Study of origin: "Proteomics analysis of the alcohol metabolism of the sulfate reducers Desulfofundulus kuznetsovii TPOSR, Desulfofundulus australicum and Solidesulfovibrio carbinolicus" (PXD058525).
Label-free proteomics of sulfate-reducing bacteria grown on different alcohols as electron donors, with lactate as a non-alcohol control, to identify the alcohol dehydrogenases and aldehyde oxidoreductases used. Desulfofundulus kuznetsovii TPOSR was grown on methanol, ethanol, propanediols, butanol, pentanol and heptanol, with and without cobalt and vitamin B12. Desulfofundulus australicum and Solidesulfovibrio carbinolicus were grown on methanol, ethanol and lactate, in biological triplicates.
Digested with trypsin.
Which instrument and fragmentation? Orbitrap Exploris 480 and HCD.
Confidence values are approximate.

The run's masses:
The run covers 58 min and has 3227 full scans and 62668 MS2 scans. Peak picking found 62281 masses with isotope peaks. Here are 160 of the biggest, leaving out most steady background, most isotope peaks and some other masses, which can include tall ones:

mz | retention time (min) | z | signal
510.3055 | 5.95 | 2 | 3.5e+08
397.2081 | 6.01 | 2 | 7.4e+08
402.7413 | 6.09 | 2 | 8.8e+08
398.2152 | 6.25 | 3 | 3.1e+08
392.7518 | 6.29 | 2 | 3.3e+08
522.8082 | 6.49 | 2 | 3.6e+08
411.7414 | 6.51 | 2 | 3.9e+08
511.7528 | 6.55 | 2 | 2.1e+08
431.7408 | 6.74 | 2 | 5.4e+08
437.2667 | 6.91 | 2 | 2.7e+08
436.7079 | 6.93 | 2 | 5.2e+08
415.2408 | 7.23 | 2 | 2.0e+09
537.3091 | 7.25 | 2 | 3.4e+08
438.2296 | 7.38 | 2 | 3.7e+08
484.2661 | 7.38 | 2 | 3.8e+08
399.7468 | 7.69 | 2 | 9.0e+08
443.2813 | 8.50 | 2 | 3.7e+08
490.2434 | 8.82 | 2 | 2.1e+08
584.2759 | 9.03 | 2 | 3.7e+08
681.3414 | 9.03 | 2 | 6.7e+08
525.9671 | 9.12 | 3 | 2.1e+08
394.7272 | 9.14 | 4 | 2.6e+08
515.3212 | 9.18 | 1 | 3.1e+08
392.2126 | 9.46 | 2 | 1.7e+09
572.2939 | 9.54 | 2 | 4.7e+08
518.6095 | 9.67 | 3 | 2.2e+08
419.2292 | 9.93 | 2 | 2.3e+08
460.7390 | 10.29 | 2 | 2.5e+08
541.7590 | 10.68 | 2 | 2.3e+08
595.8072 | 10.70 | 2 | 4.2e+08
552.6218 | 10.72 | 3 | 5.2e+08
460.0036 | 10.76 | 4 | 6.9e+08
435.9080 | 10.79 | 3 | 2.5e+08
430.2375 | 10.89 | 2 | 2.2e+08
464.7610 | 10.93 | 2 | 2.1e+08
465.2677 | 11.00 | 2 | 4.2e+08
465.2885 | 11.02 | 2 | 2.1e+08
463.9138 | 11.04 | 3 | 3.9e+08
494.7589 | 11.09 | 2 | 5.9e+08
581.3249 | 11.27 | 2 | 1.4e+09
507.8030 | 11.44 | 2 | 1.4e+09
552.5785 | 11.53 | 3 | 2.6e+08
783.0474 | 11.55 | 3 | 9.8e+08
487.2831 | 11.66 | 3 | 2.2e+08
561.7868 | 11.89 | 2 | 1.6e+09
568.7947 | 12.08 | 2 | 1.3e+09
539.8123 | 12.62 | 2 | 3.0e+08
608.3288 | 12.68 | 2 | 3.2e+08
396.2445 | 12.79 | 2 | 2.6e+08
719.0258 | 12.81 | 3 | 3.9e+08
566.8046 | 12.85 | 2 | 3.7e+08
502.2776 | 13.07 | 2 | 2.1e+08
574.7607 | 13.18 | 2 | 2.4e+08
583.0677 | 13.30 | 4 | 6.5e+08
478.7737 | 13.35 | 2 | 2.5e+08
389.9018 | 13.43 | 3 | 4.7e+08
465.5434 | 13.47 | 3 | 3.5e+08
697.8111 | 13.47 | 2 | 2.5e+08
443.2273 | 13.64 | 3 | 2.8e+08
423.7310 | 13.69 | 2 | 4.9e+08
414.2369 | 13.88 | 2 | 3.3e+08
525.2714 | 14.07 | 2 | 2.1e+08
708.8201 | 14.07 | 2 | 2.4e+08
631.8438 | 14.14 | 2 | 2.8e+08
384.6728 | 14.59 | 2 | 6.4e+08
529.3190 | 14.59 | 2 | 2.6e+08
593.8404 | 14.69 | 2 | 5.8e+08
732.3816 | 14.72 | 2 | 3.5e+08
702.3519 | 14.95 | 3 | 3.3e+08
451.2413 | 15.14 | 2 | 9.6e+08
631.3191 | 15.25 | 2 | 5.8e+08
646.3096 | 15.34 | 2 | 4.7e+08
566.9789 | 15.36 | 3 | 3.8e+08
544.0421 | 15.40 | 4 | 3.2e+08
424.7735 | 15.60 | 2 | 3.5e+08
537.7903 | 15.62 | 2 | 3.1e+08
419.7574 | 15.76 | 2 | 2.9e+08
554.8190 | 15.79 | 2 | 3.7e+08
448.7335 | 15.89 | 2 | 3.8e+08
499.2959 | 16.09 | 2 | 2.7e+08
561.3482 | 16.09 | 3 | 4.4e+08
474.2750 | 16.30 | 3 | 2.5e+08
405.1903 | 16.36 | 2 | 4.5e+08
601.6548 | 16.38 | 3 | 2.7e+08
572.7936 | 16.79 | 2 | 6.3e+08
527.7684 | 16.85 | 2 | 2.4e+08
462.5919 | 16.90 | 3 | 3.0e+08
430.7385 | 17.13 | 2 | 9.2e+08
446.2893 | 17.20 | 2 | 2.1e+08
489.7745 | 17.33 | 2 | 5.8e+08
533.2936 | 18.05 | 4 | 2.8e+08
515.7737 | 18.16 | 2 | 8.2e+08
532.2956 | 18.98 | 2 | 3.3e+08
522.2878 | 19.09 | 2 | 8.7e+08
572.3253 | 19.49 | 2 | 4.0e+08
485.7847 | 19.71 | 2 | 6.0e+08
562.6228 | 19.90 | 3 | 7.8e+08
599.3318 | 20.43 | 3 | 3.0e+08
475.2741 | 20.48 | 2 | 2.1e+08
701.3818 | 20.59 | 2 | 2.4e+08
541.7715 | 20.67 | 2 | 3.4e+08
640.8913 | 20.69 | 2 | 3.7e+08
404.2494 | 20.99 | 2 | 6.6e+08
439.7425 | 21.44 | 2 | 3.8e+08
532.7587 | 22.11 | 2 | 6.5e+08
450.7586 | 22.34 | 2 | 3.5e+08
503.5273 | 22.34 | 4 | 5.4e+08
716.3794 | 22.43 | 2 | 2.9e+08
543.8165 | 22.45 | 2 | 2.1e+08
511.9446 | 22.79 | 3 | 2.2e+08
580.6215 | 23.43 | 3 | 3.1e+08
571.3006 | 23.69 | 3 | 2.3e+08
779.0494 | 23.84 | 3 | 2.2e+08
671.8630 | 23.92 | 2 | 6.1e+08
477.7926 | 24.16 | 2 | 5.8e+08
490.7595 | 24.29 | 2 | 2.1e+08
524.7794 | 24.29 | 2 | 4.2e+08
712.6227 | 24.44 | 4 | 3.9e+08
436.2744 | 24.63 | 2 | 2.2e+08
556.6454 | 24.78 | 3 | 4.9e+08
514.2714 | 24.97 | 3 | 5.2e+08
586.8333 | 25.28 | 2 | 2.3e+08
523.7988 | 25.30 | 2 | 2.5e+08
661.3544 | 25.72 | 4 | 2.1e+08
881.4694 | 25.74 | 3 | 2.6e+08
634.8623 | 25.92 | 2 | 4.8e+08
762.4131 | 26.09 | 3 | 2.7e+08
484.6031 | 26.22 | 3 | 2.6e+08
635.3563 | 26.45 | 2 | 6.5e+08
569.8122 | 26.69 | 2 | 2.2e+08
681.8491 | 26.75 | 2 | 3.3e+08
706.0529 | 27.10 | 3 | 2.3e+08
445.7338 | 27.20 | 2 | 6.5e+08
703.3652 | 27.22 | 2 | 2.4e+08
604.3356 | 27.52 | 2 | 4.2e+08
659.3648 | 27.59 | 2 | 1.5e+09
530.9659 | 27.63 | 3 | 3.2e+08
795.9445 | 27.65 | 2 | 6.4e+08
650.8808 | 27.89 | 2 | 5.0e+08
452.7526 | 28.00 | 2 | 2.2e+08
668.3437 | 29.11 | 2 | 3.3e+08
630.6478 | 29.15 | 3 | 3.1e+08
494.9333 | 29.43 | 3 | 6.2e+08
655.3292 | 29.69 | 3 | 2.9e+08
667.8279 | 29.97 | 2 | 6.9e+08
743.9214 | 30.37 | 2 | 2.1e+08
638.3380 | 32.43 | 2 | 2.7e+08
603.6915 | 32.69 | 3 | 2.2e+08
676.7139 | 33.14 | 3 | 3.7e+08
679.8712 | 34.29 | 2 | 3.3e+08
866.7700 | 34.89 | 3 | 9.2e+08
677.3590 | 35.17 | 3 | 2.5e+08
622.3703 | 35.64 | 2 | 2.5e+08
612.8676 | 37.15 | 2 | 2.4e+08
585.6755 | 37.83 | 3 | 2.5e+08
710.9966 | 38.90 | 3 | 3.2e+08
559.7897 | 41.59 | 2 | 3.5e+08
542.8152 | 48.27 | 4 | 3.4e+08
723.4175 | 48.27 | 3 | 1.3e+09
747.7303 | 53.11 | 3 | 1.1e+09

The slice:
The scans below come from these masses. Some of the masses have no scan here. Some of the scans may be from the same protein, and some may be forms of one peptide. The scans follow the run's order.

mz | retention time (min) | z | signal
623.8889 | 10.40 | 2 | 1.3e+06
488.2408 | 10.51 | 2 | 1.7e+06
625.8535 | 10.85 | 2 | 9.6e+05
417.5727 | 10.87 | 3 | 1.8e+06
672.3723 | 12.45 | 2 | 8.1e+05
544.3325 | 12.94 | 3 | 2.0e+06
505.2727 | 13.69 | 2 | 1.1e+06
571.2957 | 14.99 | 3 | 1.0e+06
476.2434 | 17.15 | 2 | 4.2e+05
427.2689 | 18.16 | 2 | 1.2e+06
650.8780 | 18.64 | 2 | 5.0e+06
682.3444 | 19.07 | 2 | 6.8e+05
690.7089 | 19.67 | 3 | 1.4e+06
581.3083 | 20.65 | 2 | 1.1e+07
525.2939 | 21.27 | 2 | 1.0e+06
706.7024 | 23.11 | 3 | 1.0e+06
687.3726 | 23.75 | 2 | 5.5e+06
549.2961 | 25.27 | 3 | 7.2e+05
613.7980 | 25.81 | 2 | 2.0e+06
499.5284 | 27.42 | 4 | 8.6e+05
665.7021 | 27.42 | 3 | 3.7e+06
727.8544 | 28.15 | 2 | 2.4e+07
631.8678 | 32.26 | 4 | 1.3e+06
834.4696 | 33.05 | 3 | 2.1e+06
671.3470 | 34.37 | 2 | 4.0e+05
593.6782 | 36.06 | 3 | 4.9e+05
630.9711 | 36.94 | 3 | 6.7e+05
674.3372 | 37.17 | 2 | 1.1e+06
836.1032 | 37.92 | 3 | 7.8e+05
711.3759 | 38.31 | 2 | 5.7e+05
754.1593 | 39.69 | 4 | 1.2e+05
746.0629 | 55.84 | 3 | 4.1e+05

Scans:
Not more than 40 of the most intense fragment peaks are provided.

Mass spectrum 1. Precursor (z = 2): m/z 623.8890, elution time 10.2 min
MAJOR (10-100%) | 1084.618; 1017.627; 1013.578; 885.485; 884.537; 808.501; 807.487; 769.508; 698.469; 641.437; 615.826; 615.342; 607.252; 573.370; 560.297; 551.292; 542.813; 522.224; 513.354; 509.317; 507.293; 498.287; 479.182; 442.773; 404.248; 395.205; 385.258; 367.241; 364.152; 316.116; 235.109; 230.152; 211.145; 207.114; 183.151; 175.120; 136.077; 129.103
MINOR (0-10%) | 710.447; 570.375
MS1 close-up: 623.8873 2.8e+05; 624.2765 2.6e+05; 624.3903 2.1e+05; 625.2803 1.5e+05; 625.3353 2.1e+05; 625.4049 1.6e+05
Candidate peptides:
1. TKPLPHVVVTR (confidence 0.90)
Source protein: D-glycerate dehydrogenase (C3Y92_17190, A0A4P6HNP9, Solidesulfovibrio carbinolicus)
Labelled peaks:
175.120 → y(1)
230.152 → b(2)
404.248 → y(7)++
509.317 → y(9)++
573.370 → y(5)
807.487 → y(7)
1017.627 → y(9)

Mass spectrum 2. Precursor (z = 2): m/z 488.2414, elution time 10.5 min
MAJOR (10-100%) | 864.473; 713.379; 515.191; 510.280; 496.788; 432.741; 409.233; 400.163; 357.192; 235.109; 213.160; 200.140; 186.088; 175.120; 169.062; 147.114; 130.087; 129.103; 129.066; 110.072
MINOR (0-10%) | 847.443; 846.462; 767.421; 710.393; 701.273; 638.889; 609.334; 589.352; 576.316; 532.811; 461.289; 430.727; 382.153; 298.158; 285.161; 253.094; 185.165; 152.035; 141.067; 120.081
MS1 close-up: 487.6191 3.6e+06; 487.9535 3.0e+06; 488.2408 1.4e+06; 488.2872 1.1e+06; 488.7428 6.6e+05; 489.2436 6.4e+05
Candidate peptides:
1. DFHDWKK (confidence 0.99)
Source protein: Penicillin-binding protein 2 (mrdA, A0A4P6HP39, Solidesulfovibrio carbinolicus)
Labelled peaks:
110.072 → H immonium
120.081 → F immonium
129.103 → y(1)-H2O
130.087 → y(1)-NH3
147.114 → y(1)
235.109 → a(2)
357.192 → y(5)++
382.153 → b(3)-H2O
400.163 → b(3)
430.727 → y(6)++
461.289 → y(3)
515.191 → b(4)
576.316 → y(4)
701.273 → b(5)
713.379 → y(5)
Probable co-eluting peptide: GQVLAKPGSITPHR (3+, m/z 487.62): y(1) 175.120, b(2) 186.088, y(3) 409.233, y(4) 510.280, y(6) 710.393, y(7) 767.421, y(8) 864.473

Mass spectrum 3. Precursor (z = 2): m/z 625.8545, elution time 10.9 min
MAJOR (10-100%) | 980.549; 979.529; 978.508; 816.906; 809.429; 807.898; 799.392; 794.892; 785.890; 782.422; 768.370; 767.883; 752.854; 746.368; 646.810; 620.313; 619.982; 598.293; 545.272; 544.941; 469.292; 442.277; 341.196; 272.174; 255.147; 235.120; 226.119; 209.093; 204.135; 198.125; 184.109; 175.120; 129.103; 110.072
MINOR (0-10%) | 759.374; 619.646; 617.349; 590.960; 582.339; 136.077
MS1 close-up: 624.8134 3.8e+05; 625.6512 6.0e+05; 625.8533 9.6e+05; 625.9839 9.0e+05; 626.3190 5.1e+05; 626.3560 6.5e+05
Candidate peptides:
1. AALGRPNEAVPR (confidence 0.90)
Source protein: 6-phosphogluconolactonase (pgl, A0A4P6I4P0, Solidesulfovibrio carbinolicus)
Labelled peaks:
175.120 → y(1)
255.147 → y(2)-NH3
272.174 → y(2)
442.277 → y(4)
469.292 → b(5)
617.349 → p-NH3++
782.422 → y(7)
809.429 → b(8)
978.508 → y(9)-NH3
979.529 → b(10)

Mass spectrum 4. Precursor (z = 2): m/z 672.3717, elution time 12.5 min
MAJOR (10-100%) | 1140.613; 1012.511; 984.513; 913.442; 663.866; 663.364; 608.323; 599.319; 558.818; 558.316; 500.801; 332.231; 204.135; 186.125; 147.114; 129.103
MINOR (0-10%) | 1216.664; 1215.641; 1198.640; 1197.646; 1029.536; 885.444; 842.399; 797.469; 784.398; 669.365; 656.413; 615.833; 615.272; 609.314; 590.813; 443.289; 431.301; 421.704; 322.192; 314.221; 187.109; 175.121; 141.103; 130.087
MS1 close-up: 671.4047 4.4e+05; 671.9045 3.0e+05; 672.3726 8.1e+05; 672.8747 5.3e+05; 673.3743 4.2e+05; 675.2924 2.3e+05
Candidate peptides: unknown

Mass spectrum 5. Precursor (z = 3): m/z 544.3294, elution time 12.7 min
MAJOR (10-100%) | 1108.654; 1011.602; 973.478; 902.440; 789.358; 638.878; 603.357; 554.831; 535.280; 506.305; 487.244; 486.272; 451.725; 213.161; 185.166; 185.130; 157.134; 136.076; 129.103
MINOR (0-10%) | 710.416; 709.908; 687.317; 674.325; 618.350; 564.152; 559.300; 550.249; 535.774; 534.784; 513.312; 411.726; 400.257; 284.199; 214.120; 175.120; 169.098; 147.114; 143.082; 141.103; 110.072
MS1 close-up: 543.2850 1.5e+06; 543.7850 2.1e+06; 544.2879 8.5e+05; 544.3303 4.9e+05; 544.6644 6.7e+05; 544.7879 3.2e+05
Candidate peptides:
1. LVAAAPPPTTAKPAVAR (confidence 0.99)
Source protein: 6-phosphogluconolactonase (pgl, A0A4P6I4P0, Solidesulfovibrio carbinolicus)
Labelled peaks:
141.103 → int. AP-CO
143.082 → int. AA
169.098 → int. AP
175.120 → y(1)
185.166 → a(2)
213.161 → b(2)
214.120 → int. AAA
284.199 → b(3)
506.305 → y(10)++
513.312 → y(5)
554.831 → y(11)++
603.357 → y(12)++
638.878 → y(13)++
709.908 → y(15)++
710.416 → y(15)++ isotope
1011.602 → y(10)
1108.654 → y(11)

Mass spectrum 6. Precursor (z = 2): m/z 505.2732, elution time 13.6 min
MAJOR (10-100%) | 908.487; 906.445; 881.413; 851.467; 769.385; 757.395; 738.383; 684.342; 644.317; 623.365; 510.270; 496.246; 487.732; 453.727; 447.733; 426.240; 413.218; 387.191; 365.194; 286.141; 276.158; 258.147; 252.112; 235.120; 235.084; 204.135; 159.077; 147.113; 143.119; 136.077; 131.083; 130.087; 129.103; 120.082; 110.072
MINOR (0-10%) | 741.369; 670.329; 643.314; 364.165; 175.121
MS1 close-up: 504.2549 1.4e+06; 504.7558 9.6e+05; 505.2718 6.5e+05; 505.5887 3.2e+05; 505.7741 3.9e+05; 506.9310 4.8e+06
Candidate peptides:
1. TGIDLPHEK (confidence 0.99)
Source protein: Penicillin-binding protein 2 (mrdA, A0A4P6HP39, Solidesulfovibrio carbinolicus)
Labelled peaks:
110.072 → H immonium
129.103 → y(1)-H2O
130.087 → y(1)-NH3
131.083 → a(2)
147.113 → y(1)
159.077 → b(2)
235.120 → int. PH
258.147 → y(2)-H2O
276.158 → y(2)
286.141 → int. GID
364.165 → int. PHE
387.191 → b(4)
413.218 → y(3)
426.240 → y(7)++
510.270 → y(4)
738.383 → y(6)
851.467 → y(7)
908.487 → y(8)

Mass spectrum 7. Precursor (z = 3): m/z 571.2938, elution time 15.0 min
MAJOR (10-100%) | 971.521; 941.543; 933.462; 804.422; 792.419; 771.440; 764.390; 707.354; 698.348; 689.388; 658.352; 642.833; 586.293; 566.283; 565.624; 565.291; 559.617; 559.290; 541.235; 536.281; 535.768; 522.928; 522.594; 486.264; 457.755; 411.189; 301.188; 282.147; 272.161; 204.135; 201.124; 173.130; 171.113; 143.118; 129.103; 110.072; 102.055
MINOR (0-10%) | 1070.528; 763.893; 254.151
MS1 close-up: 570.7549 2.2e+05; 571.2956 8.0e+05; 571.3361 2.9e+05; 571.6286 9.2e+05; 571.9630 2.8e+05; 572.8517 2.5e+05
Candidate peptides:
1. QGLELTHEDELRGSK (confidence 0.99)
Source protein: Penicillin-binding protein 2 (mrdA, A0A4P6HP39, Solidesulfovibrio carbinolicus)
Labelled peaks:
102.055 → E immonium
110.072 → H immonium
129.103 → y(1)-H2O
143.118 → int. GL-CO
171.113 → int. GL
272.161 → y(5)-NH3++
282.147 → b(3)-NH3
411.189 → b(4)-NH3
535.768 → y(9)++
565.291 → p-H2O+++
565.624 → p-NH3+++
586.293 → y(10)++
642.833 → y(11)++
689.388 → y(6)
698.348 → y(12)-H2O++
707.354 → y(12)++
763.893 → y(13)++
764.390 → y(13)++ isotope
792.419 → y(14)++
804.422 → y(7)
933.462 → y(8)
1070.528 → y(9)
Probable co-eluting peptide: TVAVIGASAAPGK (2+, m/z 571.34): b(2) 201.124, y(2) 204.135, y(3) 301.188, y(8) 658.352, y(9) 771.440, y(11) 941.543

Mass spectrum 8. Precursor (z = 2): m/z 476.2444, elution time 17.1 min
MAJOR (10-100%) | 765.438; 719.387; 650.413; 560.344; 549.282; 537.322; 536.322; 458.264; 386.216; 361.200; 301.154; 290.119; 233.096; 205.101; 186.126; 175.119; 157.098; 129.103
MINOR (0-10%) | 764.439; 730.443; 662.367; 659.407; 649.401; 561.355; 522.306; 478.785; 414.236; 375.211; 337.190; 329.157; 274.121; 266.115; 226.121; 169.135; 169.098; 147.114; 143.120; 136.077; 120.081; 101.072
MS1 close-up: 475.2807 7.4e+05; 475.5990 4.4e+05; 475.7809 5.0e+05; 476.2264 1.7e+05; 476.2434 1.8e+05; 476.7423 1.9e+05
Candidate peptides:
1. TMGIYGPGR (confidence 0.99)
Source protein: D-glycerate dehydrogenase (C3Y92_17190, A0A4P6HNP9, Solidesulfovibrio carbinolicus)
Labelled peaks:
136.077 → Y immonium
175.119 → y(1)
205.101 → a(2)
233.096 → b(2)
290.119 → b(3)
386.216 → y(4)
549.282 → y(5)
662.367 → y(6)
719.387 → y(7)
Probable co-eluting peptide: GKDITFLR (2+, m/z 475.28): b(2) 186.126, b(3) 301.154, b(4) 414.236, y(4) 536.322, y(6) 764.439

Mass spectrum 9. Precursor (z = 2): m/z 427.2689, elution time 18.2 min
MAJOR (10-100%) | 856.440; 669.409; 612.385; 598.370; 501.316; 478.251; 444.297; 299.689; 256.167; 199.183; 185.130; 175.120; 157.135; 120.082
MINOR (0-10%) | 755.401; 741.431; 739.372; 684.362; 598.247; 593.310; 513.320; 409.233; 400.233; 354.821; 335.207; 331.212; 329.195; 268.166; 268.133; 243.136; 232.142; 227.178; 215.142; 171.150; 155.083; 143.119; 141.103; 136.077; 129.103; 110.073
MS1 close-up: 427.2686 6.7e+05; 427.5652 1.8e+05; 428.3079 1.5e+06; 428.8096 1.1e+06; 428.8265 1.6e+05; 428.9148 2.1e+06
Candidate peptides:
1. ALAPGLVGR (confidence 0.99)
Source protein: Formamidopyrimidine-DNA glycosylase (C3Y92_07670, A0A4V0YQQ4, Solidesulfovibrio carbinolicus)
Labelled peaks:
155.083 → int. PG
157.135 → a(2)
175.120 → y(1)
185.130 → b(2)
232.142 → y(2)
256.167 → b(3)
268.166 → int. PGL
299.689 → y(6)++
331.212 → y(3)
335.207 → y(7)++
444.297 → y(4)
501.316 → y(5)
598.370 → y(6)
669.409 → y(7)

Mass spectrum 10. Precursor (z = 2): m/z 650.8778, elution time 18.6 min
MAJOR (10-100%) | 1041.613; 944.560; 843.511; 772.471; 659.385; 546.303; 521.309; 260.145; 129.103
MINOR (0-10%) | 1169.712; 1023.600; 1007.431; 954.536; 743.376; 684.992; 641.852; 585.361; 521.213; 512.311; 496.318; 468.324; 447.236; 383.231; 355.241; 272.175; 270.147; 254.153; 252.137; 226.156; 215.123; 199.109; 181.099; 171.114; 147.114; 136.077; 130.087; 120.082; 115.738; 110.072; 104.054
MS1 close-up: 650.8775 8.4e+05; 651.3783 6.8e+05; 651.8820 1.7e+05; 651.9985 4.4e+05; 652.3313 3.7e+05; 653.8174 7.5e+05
Candidate peptides:
1. MKPTALLVNTGR (confidence 0.99)
Source protein: D-glycerate dehydrogenase (C3Y92_17190, A0A4P6HNP9, Solidesulfovibrio carbinolicus)
Labelled peaks:
104.054 → M immonium
171.114 → int. PT-CO
181.099 → int. PT-H2O
199.109 → int. PT
226.156 → int. KP
252.137 → int. PTA-H2O
260.145 → b(2)
270.147 → int. PTA
383.231 → int. PTAL
447.236 → y(4)
496.318 → int. PTALL
521.309 → y(10)++
546.303 → y(5)
585.361 → y(11)++
659.385 → y(6)
772.471 → y(7)
843.511 → y(8)
944.560 → y(9)
1023.600 → y(10)-H2O
1041.613 → y(10)
1169.712 → y(11)

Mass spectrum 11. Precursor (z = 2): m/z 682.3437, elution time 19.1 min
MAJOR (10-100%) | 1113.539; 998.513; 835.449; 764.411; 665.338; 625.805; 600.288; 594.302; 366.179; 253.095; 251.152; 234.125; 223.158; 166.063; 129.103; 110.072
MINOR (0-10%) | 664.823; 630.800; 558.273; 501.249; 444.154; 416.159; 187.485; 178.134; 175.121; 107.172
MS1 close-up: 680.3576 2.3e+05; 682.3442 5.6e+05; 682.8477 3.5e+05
Candidate peptides:
1. LHDYAVASGFGAR (confidence 0.99)
Source protein: Penicillin-binding protein 2 (mrdA, A0A4P6HP39, Solidesulfovibrio carbinolicus)
Labelled peaks:
110.072 → H immonium
175.121 → y(1)
223.158 → a(2)
251.152 → b(2)
253.095 → int. HD
366.179 → b(3)
416.159 → int. HDY
594.302 → y(6)
600.288 → b(5)
625.805 → y(12)++
665.338 → y(7)
764.411 → y(8)
835.449 → y(9)
998.513 → y(10)
1113.539 → y(11)

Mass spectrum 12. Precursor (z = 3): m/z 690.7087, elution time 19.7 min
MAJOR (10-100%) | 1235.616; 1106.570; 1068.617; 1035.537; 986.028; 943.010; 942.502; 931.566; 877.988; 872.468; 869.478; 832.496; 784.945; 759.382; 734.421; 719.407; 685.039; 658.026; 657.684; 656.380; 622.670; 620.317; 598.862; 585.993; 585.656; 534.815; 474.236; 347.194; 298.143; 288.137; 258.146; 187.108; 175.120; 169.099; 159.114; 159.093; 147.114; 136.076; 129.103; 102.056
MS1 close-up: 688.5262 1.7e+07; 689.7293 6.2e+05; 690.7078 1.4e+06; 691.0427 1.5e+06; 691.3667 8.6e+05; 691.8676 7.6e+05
Candidate peptides:
1. VSEWTGVDKHVLSETVKR (confidence 0.99)
Source protein: Penicillin-binding protein 2 (mrdA, A0A4P6HP39, Solidesulfovibrio carbinolicus)
Labelled peaks:
102.056 → E immonium
159.093 → W immonium
159.114 → a(2)
169.099 → b(2)-H2O
175.120 → y(1)
187.108 → b(2)
258.146 → int. TGV
288.137 → int. WT
298.143 → b(3)-H2O
534.815 → y(9)++
585.656 → y(15)+++
585.993 → y(15)+++ isotope
598.862 → y(10)++
656.380 → y(11)++
657.684 → y(17)+++
685.039 → p-NH3+++
719.407 → y(6)
734.421 → y(13)++
759.382 → b(7)
784.945 → y(14)++
832.496 → y(7)
869.478 → y(15)-NH3++
877.988 → y(15)++
931.566 → y(8)
942.502 → y(16)++
943.010 → y(16)++ isotope
986.028 → y(17)++
1068.617 → y(9)
Probable co-eluting peptide: MTRLEQIYAEK (2+, m/z 691.37): y(1) 147.114, y(3) 347.194, b(7) 872.468, b(8) 1035.537, b(9) 1106.570, b(10) 1235.616

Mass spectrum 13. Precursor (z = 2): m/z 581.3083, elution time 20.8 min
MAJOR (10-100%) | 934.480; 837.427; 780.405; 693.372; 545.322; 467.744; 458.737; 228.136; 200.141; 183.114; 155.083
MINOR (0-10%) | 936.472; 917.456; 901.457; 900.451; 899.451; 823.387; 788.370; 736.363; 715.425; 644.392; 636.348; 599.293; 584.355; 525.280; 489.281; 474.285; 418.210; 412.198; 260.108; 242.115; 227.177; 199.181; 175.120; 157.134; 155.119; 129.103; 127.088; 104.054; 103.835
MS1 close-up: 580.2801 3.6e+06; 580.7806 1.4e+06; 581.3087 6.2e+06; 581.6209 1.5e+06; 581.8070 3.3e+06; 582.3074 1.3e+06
Candidate peptides:
1. NLPGSGFSVQR (confidence 0.99)
Source protein: Protein-export membrane protein SecF (secF, A0A4V0YQS6, Solidesulfovibrio carbinolicus)
Labelled peaks:
127.088 → int. PG-CO
155.083 → int. PG
175.120 → y(1)
200.141 → a(2)
228.136 → b(2)
242.115 → int. PGS
458.737 → y(9)-H2O++
467.744 → y(9)++
489.281 → y(4)
636.348 → y(5)
693.372 → y(6)
780.405 → y(7)
837.427 → y(8)
917.456 → y(9)-NH3
934.480 → y(9)

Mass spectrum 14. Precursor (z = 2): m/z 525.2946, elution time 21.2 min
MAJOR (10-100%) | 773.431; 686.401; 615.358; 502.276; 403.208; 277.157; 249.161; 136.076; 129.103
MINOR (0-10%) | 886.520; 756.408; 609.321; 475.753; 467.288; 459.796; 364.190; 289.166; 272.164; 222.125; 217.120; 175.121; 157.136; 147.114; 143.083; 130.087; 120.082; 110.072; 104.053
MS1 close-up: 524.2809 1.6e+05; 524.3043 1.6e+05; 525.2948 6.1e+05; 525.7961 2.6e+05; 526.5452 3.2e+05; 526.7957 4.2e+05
Candidate peptides:
1. YLSALVNGGR (confidence 0.99)
Source protein: Penicillin-binding protein 2 (mrdA, A0A4P6HP39, Solidesulfovibrio carbinolicus)
Labelled peaks:
136.076 → Y immonium
175.121 → y(1)
249.161 → a(2)
272.164 → int. LSA
277.157 → b(2)
289.166 → y(3)
364.190 → b(3)
403.208 → y(4)
502.276 → y(5)
615.358 → y(6)
686.401 → y(7)
756.408 → y(8)-NH3
773.431 → y(8)
886.520 → y(9)

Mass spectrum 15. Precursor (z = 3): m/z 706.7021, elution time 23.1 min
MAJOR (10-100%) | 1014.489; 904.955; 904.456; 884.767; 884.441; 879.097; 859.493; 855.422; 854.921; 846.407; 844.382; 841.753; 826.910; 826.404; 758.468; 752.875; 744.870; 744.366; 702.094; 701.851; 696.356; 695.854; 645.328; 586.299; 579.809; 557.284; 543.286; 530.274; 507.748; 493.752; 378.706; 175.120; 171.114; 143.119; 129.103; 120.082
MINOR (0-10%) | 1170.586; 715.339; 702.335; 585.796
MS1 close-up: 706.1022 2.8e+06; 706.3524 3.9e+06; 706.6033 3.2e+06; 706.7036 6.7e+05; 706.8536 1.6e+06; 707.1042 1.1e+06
Candidate peptides:
1. ASDQDVKGETVQTGVEAALAK isolated at M+1 (confidence 0.50)
2. other (confidence 0.50)
Source protein: Protein-export membrane protein SecF (secF, A0A4V0YQS6, Solidesulfovibrio carbinolicus), if the peptide is right
Labelled peaks:
129.103 → y(1)-H2O
744.366 → b(7)
859.493 → y(9)

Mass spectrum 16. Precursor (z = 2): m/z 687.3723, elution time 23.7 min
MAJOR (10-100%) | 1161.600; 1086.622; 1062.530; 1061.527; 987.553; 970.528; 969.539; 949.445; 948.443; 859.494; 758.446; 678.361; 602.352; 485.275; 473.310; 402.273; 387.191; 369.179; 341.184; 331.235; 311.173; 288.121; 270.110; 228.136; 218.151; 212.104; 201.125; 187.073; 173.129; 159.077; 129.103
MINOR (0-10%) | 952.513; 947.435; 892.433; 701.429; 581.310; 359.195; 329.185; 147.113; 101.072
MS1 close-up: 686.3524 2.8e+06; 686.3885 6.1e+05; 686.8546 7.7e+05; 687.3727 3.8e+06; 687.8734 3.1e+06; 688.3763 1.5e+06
Candidate peptides:
1. GETVQTGVEAALAK (confidence 0.99)
Source protein: Protein-export membrane protein SecF (secF, A0A4V0YQS6, Solidesulfovibrio carbinolicus)
Labelled peaks:
101.072 → Q immonium
129.103 → y(1)-H2O
147.113 → y(1)
159.077 → a(2)
187.073 → b(2)
201.125 → y(2)-NH3
218.151 → y(2)
228.136 → int. VQ
270.110 → b(3)-H2O
288.121 → b(3)
311.173 → int. TVQ-H2O
329.185 → int. TVQ
331.235 → y(3)
359.195 → a(4)
369.179 → b(4)-H2O
387.191 → b(4)
402.273 → y(4)
473.310 → y(5)
485.275 → y(10)-H2O++
602.352 → y(6)
678.361 → p-H2O++
701.429 → y(7)
758.446 → y(8)
859.494 → y(9)
969.539 → y(10)-H2O
970.528 → y(10)-NH3
987.553 → y(10)
1086.622 → y(11)

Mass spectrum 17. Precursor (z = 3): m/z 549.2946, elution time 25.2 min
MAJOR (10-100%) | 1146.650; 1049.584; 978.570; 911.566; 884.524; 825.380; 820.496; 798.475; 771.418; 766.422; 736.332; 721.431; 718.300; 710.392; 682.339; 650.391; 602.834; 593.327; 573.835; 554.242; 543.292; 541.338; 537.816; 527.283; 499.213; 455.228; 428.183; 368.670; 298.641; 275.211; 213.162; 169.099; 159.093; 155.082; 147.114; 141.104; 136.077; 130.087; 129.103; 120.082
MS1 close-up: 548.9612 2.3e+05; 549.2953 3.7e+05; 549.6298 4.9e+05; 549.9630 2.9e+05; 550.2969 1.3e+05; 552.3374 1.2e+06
Candidate peptides:
1. QGAWEYIEKPPTVK (confidence 0.90)
Source protein: Fis family transcriptional regulator (C3Y92_17240, A0A4V0YR81, Solidesulfovibrio carbinolicus)
Labelled peaks:
129.103 → y(1)-H2O
130.087 → y(1)-NH3
136.077 → Y immonium
147.114 → y(1)
159.093 → W immonium
537.816 → y(9)++
541.338 → y(5)
543.292 → p-H2O+++
554.242 → b(5)-H2O
593.327 → y(10)-H2O++
798.475 → y(7)
911.566 → y(8)

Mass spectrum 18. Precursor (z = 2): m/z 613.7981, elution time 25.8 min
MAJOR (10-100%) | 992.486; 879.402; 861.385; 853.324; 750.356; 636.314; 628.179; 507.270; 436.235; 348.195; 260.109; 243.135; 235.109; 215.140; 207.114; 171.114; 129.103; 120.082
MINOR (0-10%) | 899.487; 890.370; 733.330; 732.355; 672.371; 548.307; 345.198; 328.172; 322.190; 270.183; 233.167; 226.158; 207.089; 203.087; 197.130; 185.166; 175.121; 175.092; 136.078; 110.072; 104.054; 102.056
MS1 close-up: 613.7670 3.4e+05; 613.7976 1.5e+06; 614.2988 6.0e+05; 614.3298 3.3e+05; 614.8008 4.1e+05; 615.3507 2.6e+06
Candidate peptides:
1. SFLENEANFR (confidence 0.99)
Source protein: histidine kinase (C3Y92_14470, A0A4P6HME7, Solidesulfovibrio carbinolicus)
Labelled peaks:
102.056 → E immonium
120.082 → F immonium
175.121 → y(1)
207.114 → a(2)
215.140 → int. LE-CO
235.109 → b(2)
243.135 → int. LE
322.190 → y(2)
348.195 → b(3)
436.235 → y(3)
507.270 → y(4)
636.314 → y(5)
732.355 → y(6)-H2O
733.330 → y(6)-NH3
750.356 → y(6)
861.385 → y(7)-H2O
879.402 → y(7)
992.486 → y(8)

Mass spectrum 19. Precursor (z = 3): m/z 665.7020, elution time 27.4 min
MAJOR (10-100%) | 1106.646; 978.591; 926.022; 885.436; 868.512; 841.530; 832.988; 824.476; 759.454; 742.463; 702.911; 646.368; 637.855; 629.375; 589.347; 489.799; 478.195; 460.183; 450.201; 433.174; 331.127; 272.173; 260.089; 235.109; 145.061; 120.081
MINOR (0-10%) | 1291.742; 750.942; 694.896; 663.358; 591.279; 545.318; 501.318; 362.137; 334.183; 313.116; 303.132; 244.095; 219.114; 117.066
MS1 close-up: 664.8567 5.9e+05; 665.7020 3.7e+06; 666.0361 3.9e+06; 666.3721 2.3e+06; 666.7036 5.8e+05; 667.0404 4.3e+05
Candidate peptides:
1. SGDAFLLNAQHVLQTKPR (confidence 0.99)
Source protein: histidine kinase (C3Y92_14470, A0A4P6HME7, Solidesulfovibrio carbinolicus)
Labelled peaks:
117.066 → a(2)
120.081 → F immonium
145.061 → b(2)
219.114 → int. AF
244.095 → int. GDA
260.089 → b(3)
272.173 → y(2)
303.132 → a(4)
313.116 → b(4)-H2O
331.127 → b(4)
450.201 → a(5)
460.183 → b(5)-H2O
478.195 → b(5)
489.799 → y(8)++
501.318 → y(4)
545.318 → y(9)-NH3++
589.347 → y(10)++
591.279 → b(6)
629.375 → y(5)
637.855 → y(11)-NH3++
646.368 → y(11)++
702.911 → y(12)++
742.463 → y(6)
750.942 → y(13)-NH3++
759.454 → y(13)++
824.476 → y(14)-NH3++
832.988 → y(14)++
841.530 → y(7)
868.512 → y(15)++
926.022 → y(16)++
978.591 → y(8)
1106.646 → y(9)
1291.742 → y(11)

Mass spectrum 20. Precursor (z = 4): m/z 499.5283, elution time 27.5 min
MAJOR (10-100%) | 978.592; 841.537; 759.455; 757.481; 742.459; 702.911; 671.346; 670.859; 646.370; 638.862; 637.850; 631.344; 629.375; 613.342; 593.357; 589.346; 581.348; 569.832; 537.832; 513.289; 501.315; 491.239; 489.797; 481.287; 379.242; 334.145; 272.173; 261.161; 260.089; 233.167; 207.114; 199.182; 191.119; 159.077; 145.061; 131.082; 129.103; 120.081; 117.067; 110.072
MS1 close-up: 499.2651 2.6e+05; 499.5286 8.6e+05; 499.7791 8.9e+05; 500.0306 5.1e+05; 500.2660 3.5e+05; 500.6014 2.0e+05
The same neutral mass as scan 19, in a different charge state and at about the same time. Recurring here: scan 19's y(6), y(7), y(8), y(8)++, y(10)++, y(11)++, y(12)++ and y(13)++.
Candidate peptides:
1. SGDAFLLNAQHVLQTKPR (confidence 0.99)
Source protein: histidine kinase (C3Y92_14470, A0A4P6HME7, Solidesulfovibrio carbinolicus)
Labelled peaks:
110.072 → H immonium
117.067 → a(2)
120.081 → F immonium
145.061 → b(2)
233.167 → int. FL-CO
260.089 → b(3)
261.161 → int. FL
272.173 → y(2)
481.287 → y(8)-NH3++
489.797 → y(8)++
501.315 → y(4)
589.346 → y(10)++
629.375 → y(5)
637.850 → y(11)-NH3++
646.370 → y(11)++
702.911 → y(12)++
742.459 → y(6)
759.455 → y(13)++
841.537 → y(7)
978.592 → y(8)

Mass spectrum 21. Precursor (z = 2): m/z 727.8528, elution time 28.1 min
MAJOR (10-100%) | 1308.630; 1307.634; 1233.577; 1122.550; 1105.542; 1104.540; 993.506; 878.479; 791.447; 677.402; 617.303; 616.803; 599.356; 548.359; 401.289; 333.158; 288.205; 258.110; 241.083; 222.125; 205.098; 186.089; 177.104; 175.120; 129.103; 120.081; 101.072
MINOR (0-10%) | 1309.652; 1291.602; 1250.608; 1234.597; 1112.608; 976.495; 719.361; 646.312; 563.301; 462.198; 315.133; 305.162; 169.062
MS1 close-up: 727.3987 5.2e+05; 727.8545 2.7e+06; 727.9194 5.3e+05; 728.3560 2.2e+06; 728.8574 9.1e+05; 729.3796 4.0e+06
Candidate peptides:
1. FGQEDSNEFLIR (confidence 0.99)
Source protein: Protein-export membrane protein SecF (secF, A0A4V0YQS6, Solidesulfovibrio carbinolicus)
Labelled peaks:
101.072 → Q immonium
120.081 → F immonium
175.120 → y(1)
177.104 → a(2)
186.089 → int. GQ
205.098 → b(2)
258.110 → int. QE
288.205 → y(2)
305.162 → a(3)
315.133 → int. GQE
333.158 → b(3)
401.289 → y(3)
462.198 → b(4)
548.359 → y(4)
616.803 → y(10)-H2O++
617.303 → y(10)-H2O++ isotope
677.402 → y(5)
791.447 → y(6)
878.479 → y(7)
993.506 → y(8)
1104.540 → y(9)-H2O
1105.542 → y(9)-H2O isotope
1122.550 → y(9)
1233.577 → y(10)-NH3
1250.608 → y(10)
1307.634 → y(11)
1308.630 → y(11) isotope

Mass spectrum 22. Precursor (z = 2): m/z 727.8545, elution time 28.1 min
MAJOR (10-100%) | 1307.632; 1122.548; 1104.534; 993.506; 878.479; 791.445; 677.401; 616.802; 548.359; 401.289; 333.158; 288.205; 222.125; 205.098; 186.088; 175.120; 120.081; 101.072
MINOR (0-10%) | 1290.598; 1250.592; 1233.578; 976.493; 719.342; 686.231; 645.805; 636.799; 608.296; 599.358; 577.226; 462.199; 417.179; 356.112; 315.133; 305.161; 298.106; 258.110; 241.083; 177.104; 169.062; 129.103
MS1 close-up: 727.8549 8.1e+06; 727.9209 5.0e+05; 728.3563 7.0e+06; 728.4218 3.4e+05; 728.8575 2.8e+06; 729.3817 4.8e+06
The same precursor as scan 21 and at about the same time. The peaks in common include scan 21's y(3), y(4), y(5), y(6), y(7), y(8), y(9) and y(11).
Candidate peptides:
1. FGQEDSNEFLIR (confidence 0.99)
Source protein: Protein-export membrane protein SecF (secF, A0A4V0YQS6, Solidesulfovibrio carbinolicus)
Labelled peaks:
101.072 → Q immonium
120.081 → F immonium
175.120 → y(1)
177.104 → a(2)
186.088 → int. GQ
205.098 → b(2)
258.110 → int. QE
288.205 → y(2)
305.161 → a(3)
315.133 → int. GQE
333.158 → b(3)
401.289 → y(3)
462.199 → b(4)
548.359 → y(4)
577.226 → b(5)
616.802 → y(10)-H2O++
645.805 → y(11)-NH3++
677.401 → y(5)
719.342 → p-NH3++
791.445 → y(6)
878.479 → y(7)
993.506 → y(8)
1104.534 → y(9)-H2O
1122.548 → y(9)
1233.578 → y(10)-NH3
1290.598 → y(11)-NH3
1307.632 → y(11)

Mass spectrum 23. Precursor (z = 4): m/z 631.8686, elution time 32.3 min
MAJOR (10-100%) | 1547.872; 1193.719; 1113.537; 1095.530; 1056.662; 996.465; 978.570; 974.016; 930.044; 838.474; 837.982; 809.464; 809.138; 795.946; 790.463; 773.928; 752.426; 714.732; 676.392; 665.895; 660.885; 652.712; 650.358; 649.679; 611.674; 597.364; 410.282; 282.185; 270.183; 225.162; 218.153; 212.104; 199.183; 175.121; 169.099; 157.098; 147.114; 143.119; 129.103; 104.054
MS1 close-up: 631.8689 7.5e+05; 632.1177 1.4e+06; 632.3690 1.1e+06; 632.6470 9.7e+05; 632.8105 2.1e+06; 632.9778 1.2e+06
Candidate peptides:
1. VGLLDAPALKPEPAADRVPPWLAK (confidence 0.99)
Source protein: Cytochrome b5 (C3Y92_16900, A0A4P6HRH4, Solidesulfovibrio carbinolicus)
Labelled peaks:
129.103 → a(2)
147.114 → y(1)
157.098 → b(2)
169.099 → int. AP
218.153 → y(2)
270.183 → b(3)
282.185 → int. PAL
410.282 → int. PALK
652.712 → y(18)+++
660.885 → y(12)++
676.392 → y(19)+++
714.732 → y(20)+++
752.426 → y(21)+++
773.928 → y(14)++
809.138 → y(23)+++
837.982 → y(15)++
930.044 → y(17)++
978.570 → y(18)++

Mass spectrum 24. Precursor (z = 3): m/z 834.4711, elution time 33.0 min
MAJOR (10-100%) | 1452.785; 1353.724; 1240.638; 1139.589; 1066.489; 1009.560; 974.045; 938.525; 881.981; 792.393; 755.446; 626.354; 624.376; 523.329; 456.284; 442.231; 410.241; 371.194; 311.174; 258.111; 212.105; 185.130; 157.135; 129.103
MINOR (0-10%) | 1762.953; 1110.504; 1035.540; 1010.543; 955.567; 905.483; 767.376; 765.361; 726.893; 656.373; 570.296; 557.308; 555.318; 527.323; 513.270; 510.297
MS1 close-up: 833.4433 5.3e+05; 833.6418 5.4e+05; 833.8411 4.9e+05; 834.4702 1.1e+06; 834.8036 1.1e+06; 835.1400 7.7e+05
Candidate peptides:
1. LAEGLAALPNVVITPHIGSATTEAR (confidence 0.99)
Source protein: D-glycerate dehydrogenase (C3Y92_17190, A0A4P6HNP9, Solidesulfovibrio carbinolicus)
Labelled peaks:
157.135 → a(2)
185.130 → b(2)
212.105 → int. PN
258.111 → int. AEG
311.174 → int. PNV
371.194 → b(4)
410.241 → int. PNVV
523.329 → int. PNVVI
527.323 → a(6)
555.318 → b(6)
570.296 → y(11)++
624.376 → int. PNVVIT
626.354 → b(7)
726.893 → y(14)++
792.393 → y(8)
881.981 → y(17)++
905.483 → y(9)
938.525 → y(18)++
974.045 → y(19)++
1009.560 → y(20)++
1139.589 → y(11)
1240.638 → y(12)
1353.724 → y(13)
1452.785 → y(14)
1762.953 → y(17)

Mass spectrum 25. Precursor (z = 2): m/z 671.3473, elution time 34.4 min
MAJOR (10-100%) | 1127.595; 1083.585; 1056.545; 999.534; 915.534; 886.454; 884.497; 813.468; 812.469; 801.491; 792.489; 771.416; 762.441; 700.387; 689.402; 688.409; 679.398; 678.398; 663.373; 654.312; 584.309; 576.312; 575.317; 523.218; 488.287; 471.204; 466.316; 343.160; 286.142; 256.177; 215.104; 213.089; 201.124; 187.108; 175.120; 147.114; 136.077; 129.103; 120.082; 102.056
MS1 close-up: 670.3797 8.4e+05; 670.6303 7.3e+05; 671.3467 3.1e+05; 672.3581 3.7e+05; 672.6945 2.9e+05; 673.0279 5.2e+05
Candidate peptides:
1. DVAGLDAPELWR (confidence 0.99)
Source protein: Cobalamin biosynthesis protein CobD (cobD, A0A4P6I093, Solidesulfovibrio carbinolicus)
Labelled peaks:
102.056 → E immonium
175.120 → y(1)
187.108 → a(2)
215.104 → b(2)
286.142 → b(3)
343.160 → b(4)
700.387 → y(5)
771.416 → y(6)
886.454 → y(7)
999.534 → y(8)
1056.545 → y(9)
1127.595 → y(10)

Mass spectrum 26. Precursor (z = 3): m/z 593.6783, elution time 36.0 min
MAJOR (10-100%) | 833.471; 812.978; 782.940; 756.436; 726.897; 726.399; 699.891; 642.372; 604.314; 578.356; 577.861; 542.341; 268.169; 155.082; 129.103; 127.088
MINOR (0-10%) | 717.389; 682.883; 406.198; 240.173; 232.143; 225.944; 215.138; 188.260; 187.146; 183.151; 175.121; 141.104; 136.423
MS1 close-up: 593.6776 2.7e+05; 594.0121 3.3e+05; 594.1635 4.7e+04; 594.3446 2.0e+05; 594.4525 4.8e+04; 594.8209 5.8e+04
Candidate peptides:
1. GPIIDEAALVVALREGR (confidence 0.99)
Source protein: D-glycerate dehydrogenase (C3Y92_17190, A0A4P6HNP9, Solidesulfovibrio carbinolicus)
Labelled peaks:
127.088 → a(2)
155.082 → b(2)
175.121 → y(1)
232.143 → y(2)
240.173 → a(3)
268.169 → b(3)
542.341 → y(10)++
577.861 → y(11)++
642.372 → y(12)++
699.891 → y(13)++
756.436 → y(14)++
812.978 → y(15)++

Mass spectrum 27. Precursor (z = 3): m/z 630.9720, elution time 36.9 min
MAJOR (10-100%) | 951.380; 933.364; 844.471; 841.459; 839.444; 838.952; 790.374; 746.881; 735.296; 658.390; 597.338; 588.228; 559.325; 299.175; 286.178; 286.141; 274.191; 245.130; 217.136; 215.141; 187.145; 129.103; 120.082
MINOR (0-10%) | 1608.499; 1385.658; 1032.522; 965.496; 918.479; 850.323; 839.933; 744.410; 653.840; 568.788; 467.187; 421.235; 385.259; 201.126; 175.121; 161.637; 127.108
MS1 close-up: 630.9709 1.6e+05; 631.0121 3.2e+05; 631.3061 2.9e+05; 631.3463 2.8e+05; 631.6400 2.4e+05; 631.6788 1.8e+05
Candidate peptides:
1. FGHDMFDTVPFPDIPR (confidence 0.99)
Source protein: histidine kinase (C3Y92_14470, A0A4P6HME7, Solidesulfovibrio carbinolicus)
Labelled peaks:
120.082 → F immonium
175.121 → y(1)
201.126 → int. TV
217.136 → int. PF-CO
245.130 → int. PF
299.175 → y(5)++
385.259 → y(3)
421.235 → y(7)++
467.187 → b(8)-H2O++
588.228 → b(5)
597.338 → y(5)
735.296 → b(6)
744.410 → y(6)
841.459 → y(7)
850.323 → b(7)
933.364 → b(8)-H2O
951.380 → b(8)

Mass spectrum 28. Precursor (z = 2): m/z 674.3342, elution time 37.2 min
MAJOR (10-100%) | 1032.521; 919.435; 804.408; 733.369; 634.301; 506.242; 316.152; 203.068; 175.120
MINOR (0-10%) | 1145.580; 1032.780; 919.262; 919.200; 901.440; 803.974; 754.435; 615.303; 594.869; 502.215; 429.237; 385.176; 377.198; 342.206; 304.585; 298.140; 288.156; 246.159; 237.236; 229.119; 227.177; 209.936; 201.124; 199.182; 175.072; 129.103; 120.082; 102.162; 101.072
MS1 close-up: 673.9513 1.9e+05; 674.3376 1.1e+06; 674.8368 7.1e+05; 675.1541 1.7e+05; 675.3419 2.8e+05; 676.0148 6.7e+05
Candidate peptides:
1. SDILDAVQEMAR (confidence 0.99)
Source protein: Transcriptional regulator (C3Y92_19695, A0A4P6HPV1, Solidesulfovibrio carbinolicus)
Labelled peaks:
101.072 → Q immonium
175.072 → a(2)
175.120 → y(1)
199.182 → int. IL-CO
201.124 → int. DI-CO
203.068 → b(2)
227.177 → int. IL
229.119 → int. DI
246.159 → y(2)
288.156 → a(3)
298.140 → b(3)-H2O
316.152 → b(3)
342.206 → int. DIL
377.198 → y(3)
429.237 → b(4)
506.242 → y(4)
615.303 → b(6)
634.301 → y(5)
733.369 → y(6)
804.408 → y(7)
919.435 → y(8)
1032.521 → y(9)

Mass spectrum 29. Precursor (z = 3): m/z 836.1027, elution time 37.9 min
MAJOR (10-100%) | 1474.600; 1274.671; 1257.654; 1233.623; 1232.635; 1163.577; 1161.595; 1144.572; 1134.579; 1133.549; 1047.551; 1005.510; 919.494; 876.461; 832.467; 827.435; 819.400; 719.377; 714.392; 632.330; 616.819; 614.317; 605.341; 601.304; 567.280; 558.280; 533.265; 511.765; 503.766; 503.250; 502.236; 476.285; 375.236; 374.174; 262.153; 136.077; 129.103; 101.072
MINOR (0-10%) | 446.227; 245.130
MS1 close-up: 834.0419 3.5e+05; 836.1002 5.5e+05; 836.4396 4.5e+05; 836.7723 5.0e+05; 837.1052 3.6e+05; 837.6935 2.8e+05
Candidate peptides:
1. TTDKSVPFEQVINQSLNETLSR (confidence 0.99)
Source protein: Protein-export membrane protein SecF (secF, A0A4V0YQS6, Solidesulfovibrio carbinolicus)
Labelled peaks:
101.072 → Q immonium
245.130 → y(2)-NH3
262.153 → y(2)
374.174 → int. PFE
375.236 → y(3)
446.227 → b(4)
476.285 → y(4)
502.236 → int. PFEQ
503.250 → b(9)++
533.265 → b(5)
558.280 → b(10)-H2O++
567.280 → b(10)++
601.304 → int. PFEQV
605.341 → y(5)
614.317 → b(6)-H2O
616.819 → b(11)++
632.330 → b(6)
714.392 → int. PFEQVI
719.377 → y(6)
832.467 → y(7)
876.461 → b(8)
919.494 → y(8)
1005.510 → b(9)
1047.551 → y(9)
1133.549 → b(10)
1144.572 → y(10)-NH3
1161.595 → y(10)
1232.635 → b(11)
1257.654 → y(11)-NH3
1274.671 → y(11)

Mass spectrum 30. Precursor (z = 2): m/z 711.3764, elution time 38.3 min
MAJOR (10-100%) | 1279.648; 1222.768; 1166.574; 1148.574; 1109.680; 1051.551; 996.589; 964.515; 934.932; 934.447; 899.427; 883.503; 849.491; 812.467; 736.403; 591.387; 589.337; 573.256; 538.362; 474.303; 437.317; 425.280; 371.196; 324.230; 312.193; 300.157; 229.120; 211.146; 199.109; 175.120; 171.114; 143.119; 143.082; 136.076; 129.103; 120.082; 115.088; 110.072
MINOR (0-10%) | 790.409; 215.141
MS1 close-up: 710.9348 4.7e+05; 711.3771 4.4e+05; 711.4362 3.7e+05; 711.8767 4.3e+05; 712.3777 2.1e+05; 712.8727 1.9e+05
Candidate peptides:
1. AAIDSDIFDSLVR (confidence 0.90)
Source protein: histidine kinase (C3Y92_14470, A0A4P6HME7, Solidesulfovibrio carbinolicus)
Labelled peaks:
115.088 → a(2)
120.082 → F immonium
143.082 → b(2)
175.120 → y(1)
229.120 → int. ID
300.157 → int. AID
371.196 → b(4)
474.303 → y(4)
573.256 → b(6)
589.337 → y(5)
736.403 → y(6)
849.491 → y(7)
964.515 → y(8)
1051.551 → y(9)
1148.574 → y(10)-H2O
1166.574 → y(10)
Probable co-eluting peptide: TPLLLAPLAENLR (2+, m/z 710.94): b(2) 199.109, b(3) 312.193, b(4) 425.280, b(5) 538.362, y(7) 812.467, y(8) 883.503, y(9) 996.589, y(10) 1109.680, y(11) 1222.768

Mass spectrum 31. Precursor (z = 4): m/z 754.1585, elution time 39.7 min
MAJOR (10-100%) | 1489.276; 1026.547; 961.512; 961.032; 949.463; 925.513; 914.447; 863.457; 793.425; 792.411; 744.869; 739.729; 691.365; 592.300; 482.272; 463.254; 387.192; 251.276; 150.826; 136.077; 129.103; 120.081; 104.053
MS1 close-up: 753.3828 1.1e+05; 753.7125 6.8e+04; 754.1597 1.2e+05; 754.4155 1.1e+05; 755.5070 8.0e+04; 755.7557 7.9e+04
Candidate peptides:
1. VDATLPLKDGDRQVILDAMVATVESGTAK (confidence 0.90)
Source protein: Penicillin-binding protein 2 (mrdA, A0A4P6HP39, Solidesulfovibrio carbinolicus)
Labelled peaks:
104.053 → M immonium
129.103 → y(1)-H2O
387.192 → b(4)
463.254 → y(5)
482.272 → b(5)-H2O
592.300 → y(6)
691.365 → y(7)
792.411 → y(8)
863.457 → y(9)
925.513 → b(17)++
961.032 → b(18)++
1026.547 → b(19)++

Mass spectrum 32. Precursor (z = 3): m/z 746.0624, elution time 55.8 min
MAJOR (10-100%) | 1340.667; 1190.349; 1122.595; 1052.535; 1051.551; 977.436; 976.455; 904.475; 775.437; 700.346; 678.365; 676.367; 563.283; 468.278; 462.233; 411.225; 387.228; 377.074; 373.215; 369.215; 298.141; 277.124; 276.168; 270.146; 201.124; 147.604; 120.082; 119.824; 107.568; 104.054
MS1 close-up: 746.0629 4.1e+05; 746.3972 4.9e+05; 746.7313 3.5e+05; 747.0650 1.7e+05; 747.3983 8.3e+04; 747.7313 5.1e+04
Candidate peptides:
1. LSSVVPEALSMAFEVLTADTR (confidence 0.99)
Source protein: Hydrogenase maturation factor HypA (hypA, A0A4P6HKZ4, Solidesulfovibrio carbinolicus)
Labelled peaks:
104.054 → M immonium
120.082 → F immonium
201.124 → b(2)
270.146 → b(3)-H2O
276.168 → y(2)
298.141 → int. PEA
369.215 → b(4)-H2O
387.228 → b(4)
411.225 → int. PEAL
462.233 → y(4)
468.278 → b(5)-H2O
563.283 → y(5)
676.367 → y(6)
775.437 → y(7)
904.475 → y(8)
1051.551 → y(9)
1122.595 → y(10)
1340.667 → y(12)

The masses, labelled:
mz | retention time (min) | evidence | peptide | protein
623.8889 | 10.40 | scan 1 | TKPLPHVVVTR | D-glycerate dehydrogenase (A0A4P6HNP9)
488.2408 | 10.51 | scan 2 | DFHDWKK | mrdA
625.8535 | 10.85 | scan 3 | AALGRPNEAVPR | pgl
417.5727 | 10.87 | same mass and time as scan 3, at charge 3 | AALGRPNEAVPR | pgl
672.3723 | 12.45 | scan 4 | unknown | -
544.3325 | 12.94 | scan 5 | LVAAAPPPTTAKPAVAR | pgl
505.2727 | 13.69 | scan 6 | TGIDLPHEK | mrdA
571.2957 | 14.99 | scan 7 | QGLELTHEDELRGSK | mrdA
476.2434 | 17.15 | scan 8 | TMGIYGPGR | D-glycerate dehydrogenase (A0A4P6HNP9)
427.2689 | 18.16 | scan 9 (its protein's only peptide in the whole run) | ALAPGLVGR | Formamidopyrimidine-DNA glycosylase (A0A4V0YQQ4) (rests on one peptide)
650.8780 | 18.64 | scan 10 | MKPTALLVNTGR | D-glycerate dehydrogenase (A0A4P6HNP9)
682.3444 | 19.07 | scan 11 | LHDYAVASGFGAR | mrdA
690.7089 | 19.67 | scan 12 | VSEWTGVDKHVLSETVKR | mrdA
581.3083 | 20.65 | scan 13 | NLPGSGFSVQR | secF
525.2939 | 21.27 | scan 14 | YLSALVNGGR | mrdA
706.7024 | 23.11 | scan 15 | ASDQDVKGETVQTGVEAALAK isolated at M+1 (uncertain) | secF, if the peptide is right
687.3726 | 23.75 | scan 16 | GETVQTGVEAALAK | secF
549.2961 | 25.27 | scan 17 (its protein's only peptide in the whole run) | QGAWEYIEKPPTVK | Fis family transcriptional regulator (A0A4V0YR81) (rests on one peptide)
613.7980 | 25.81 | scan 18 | SFLENEANFR | histidine kinase (A0A4P6HME7)
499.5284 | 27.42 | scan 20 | SGDAFLLNAQHVLQTKPR | histidine kinase (A0A4P6HME7)
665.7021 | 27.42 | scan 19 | SGDAFLLNAQHVLQTKPR | histidine kinase (A0A4P6HME7)
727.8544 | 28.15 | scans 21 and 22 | FGQEDSNEFLIR | secF
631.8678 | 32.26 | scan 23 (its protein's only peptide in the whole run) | VGLLDAPALKPEPAADRVPPWLAK | Cytochrome b5 (A0A4P6HRH4) (rests on one peptide)
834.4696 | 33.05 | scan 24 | LAEGLAALPNVVITPHIGSATTEAR | D-glycerate dehydrogenase (A0A4P6HNP9)
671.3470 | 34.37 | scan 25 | DVAGLDAPELWR | cobD
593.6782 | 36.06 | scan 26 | GPIIDEAALVVALREGR | D-glycerate dehydrogenase (A0A4P6HNP9)
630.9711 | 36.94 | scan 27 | FGHDMFDTVPFPDIPR | histidine kinase (A0A4P6HME7)
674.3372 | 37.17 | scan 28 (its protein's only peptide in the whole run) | SDILDAVQEMAR | Transcriptional regulator (A0A4P6HPV1) (rests on one peptide)
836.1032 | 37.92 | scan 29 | TTDKSVPFEQVINQSLNETLSR | secF
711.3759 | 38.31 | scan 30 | AAIDSDIFDSLVR | histidine kinase (A0A4P6HME7)
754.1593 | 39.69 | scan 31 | VDATLPLKDGDRQVILDAMVATVESGTAK | mrdA
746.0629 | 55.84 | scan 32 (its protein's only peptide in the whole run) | LSSVVPEALSMAFEVLTADTR | hypA (rests on one peptide)

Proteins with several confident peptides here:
- Scans 1, 8, 10, 24 and 26: 5 peptides of D-glycerate dehydrogenase (C3Y92_17190, A0A4P6HNP9, Solidesulfovibrio carbinolicus). These scans cover residues 2-12, 151-159, 230-258 and 273-297 of its 329 residues.
- Scans 2, 6, 7, 11, 12, 14 and 31: 7 peptides of Penicillin-binding protein 2 (mrdA, A0A4P6HP39, Solidesulfovibrio carbinolicus). These scans cover residues 101-118, 199-213, 355-361, 393-414, 457-466 and 480-508 of its 621 residues.
- Scans 3 and 5: 2 peptides of 6-phosphogluconolactonase (pgl, A0A4P6I4P0, Solidesulfovibrio carbinolicus). These scans cover residues 125-136 and 166-182 of its 238 residues.
- Scans 13, 16, 21, 22 and 29: 4 peptides of Protein-export membrane protein SecF (secF, A0A4V0YQS6, Solidesulfovibrio carbinolicus). These scans cover residues 84-95, 103-127 and 270-291 of its 367 residues. Scan 15 may belong here too.
- Scans 18, 19, 20, 27 and 30: 4 peptides of histidine kinase (C3Y92_14470, A0A4P6HME7, Solidesulfovibrio carbinolicus). These scans cover residues 174-186, 193-226 and 414-423 of its 550 residues.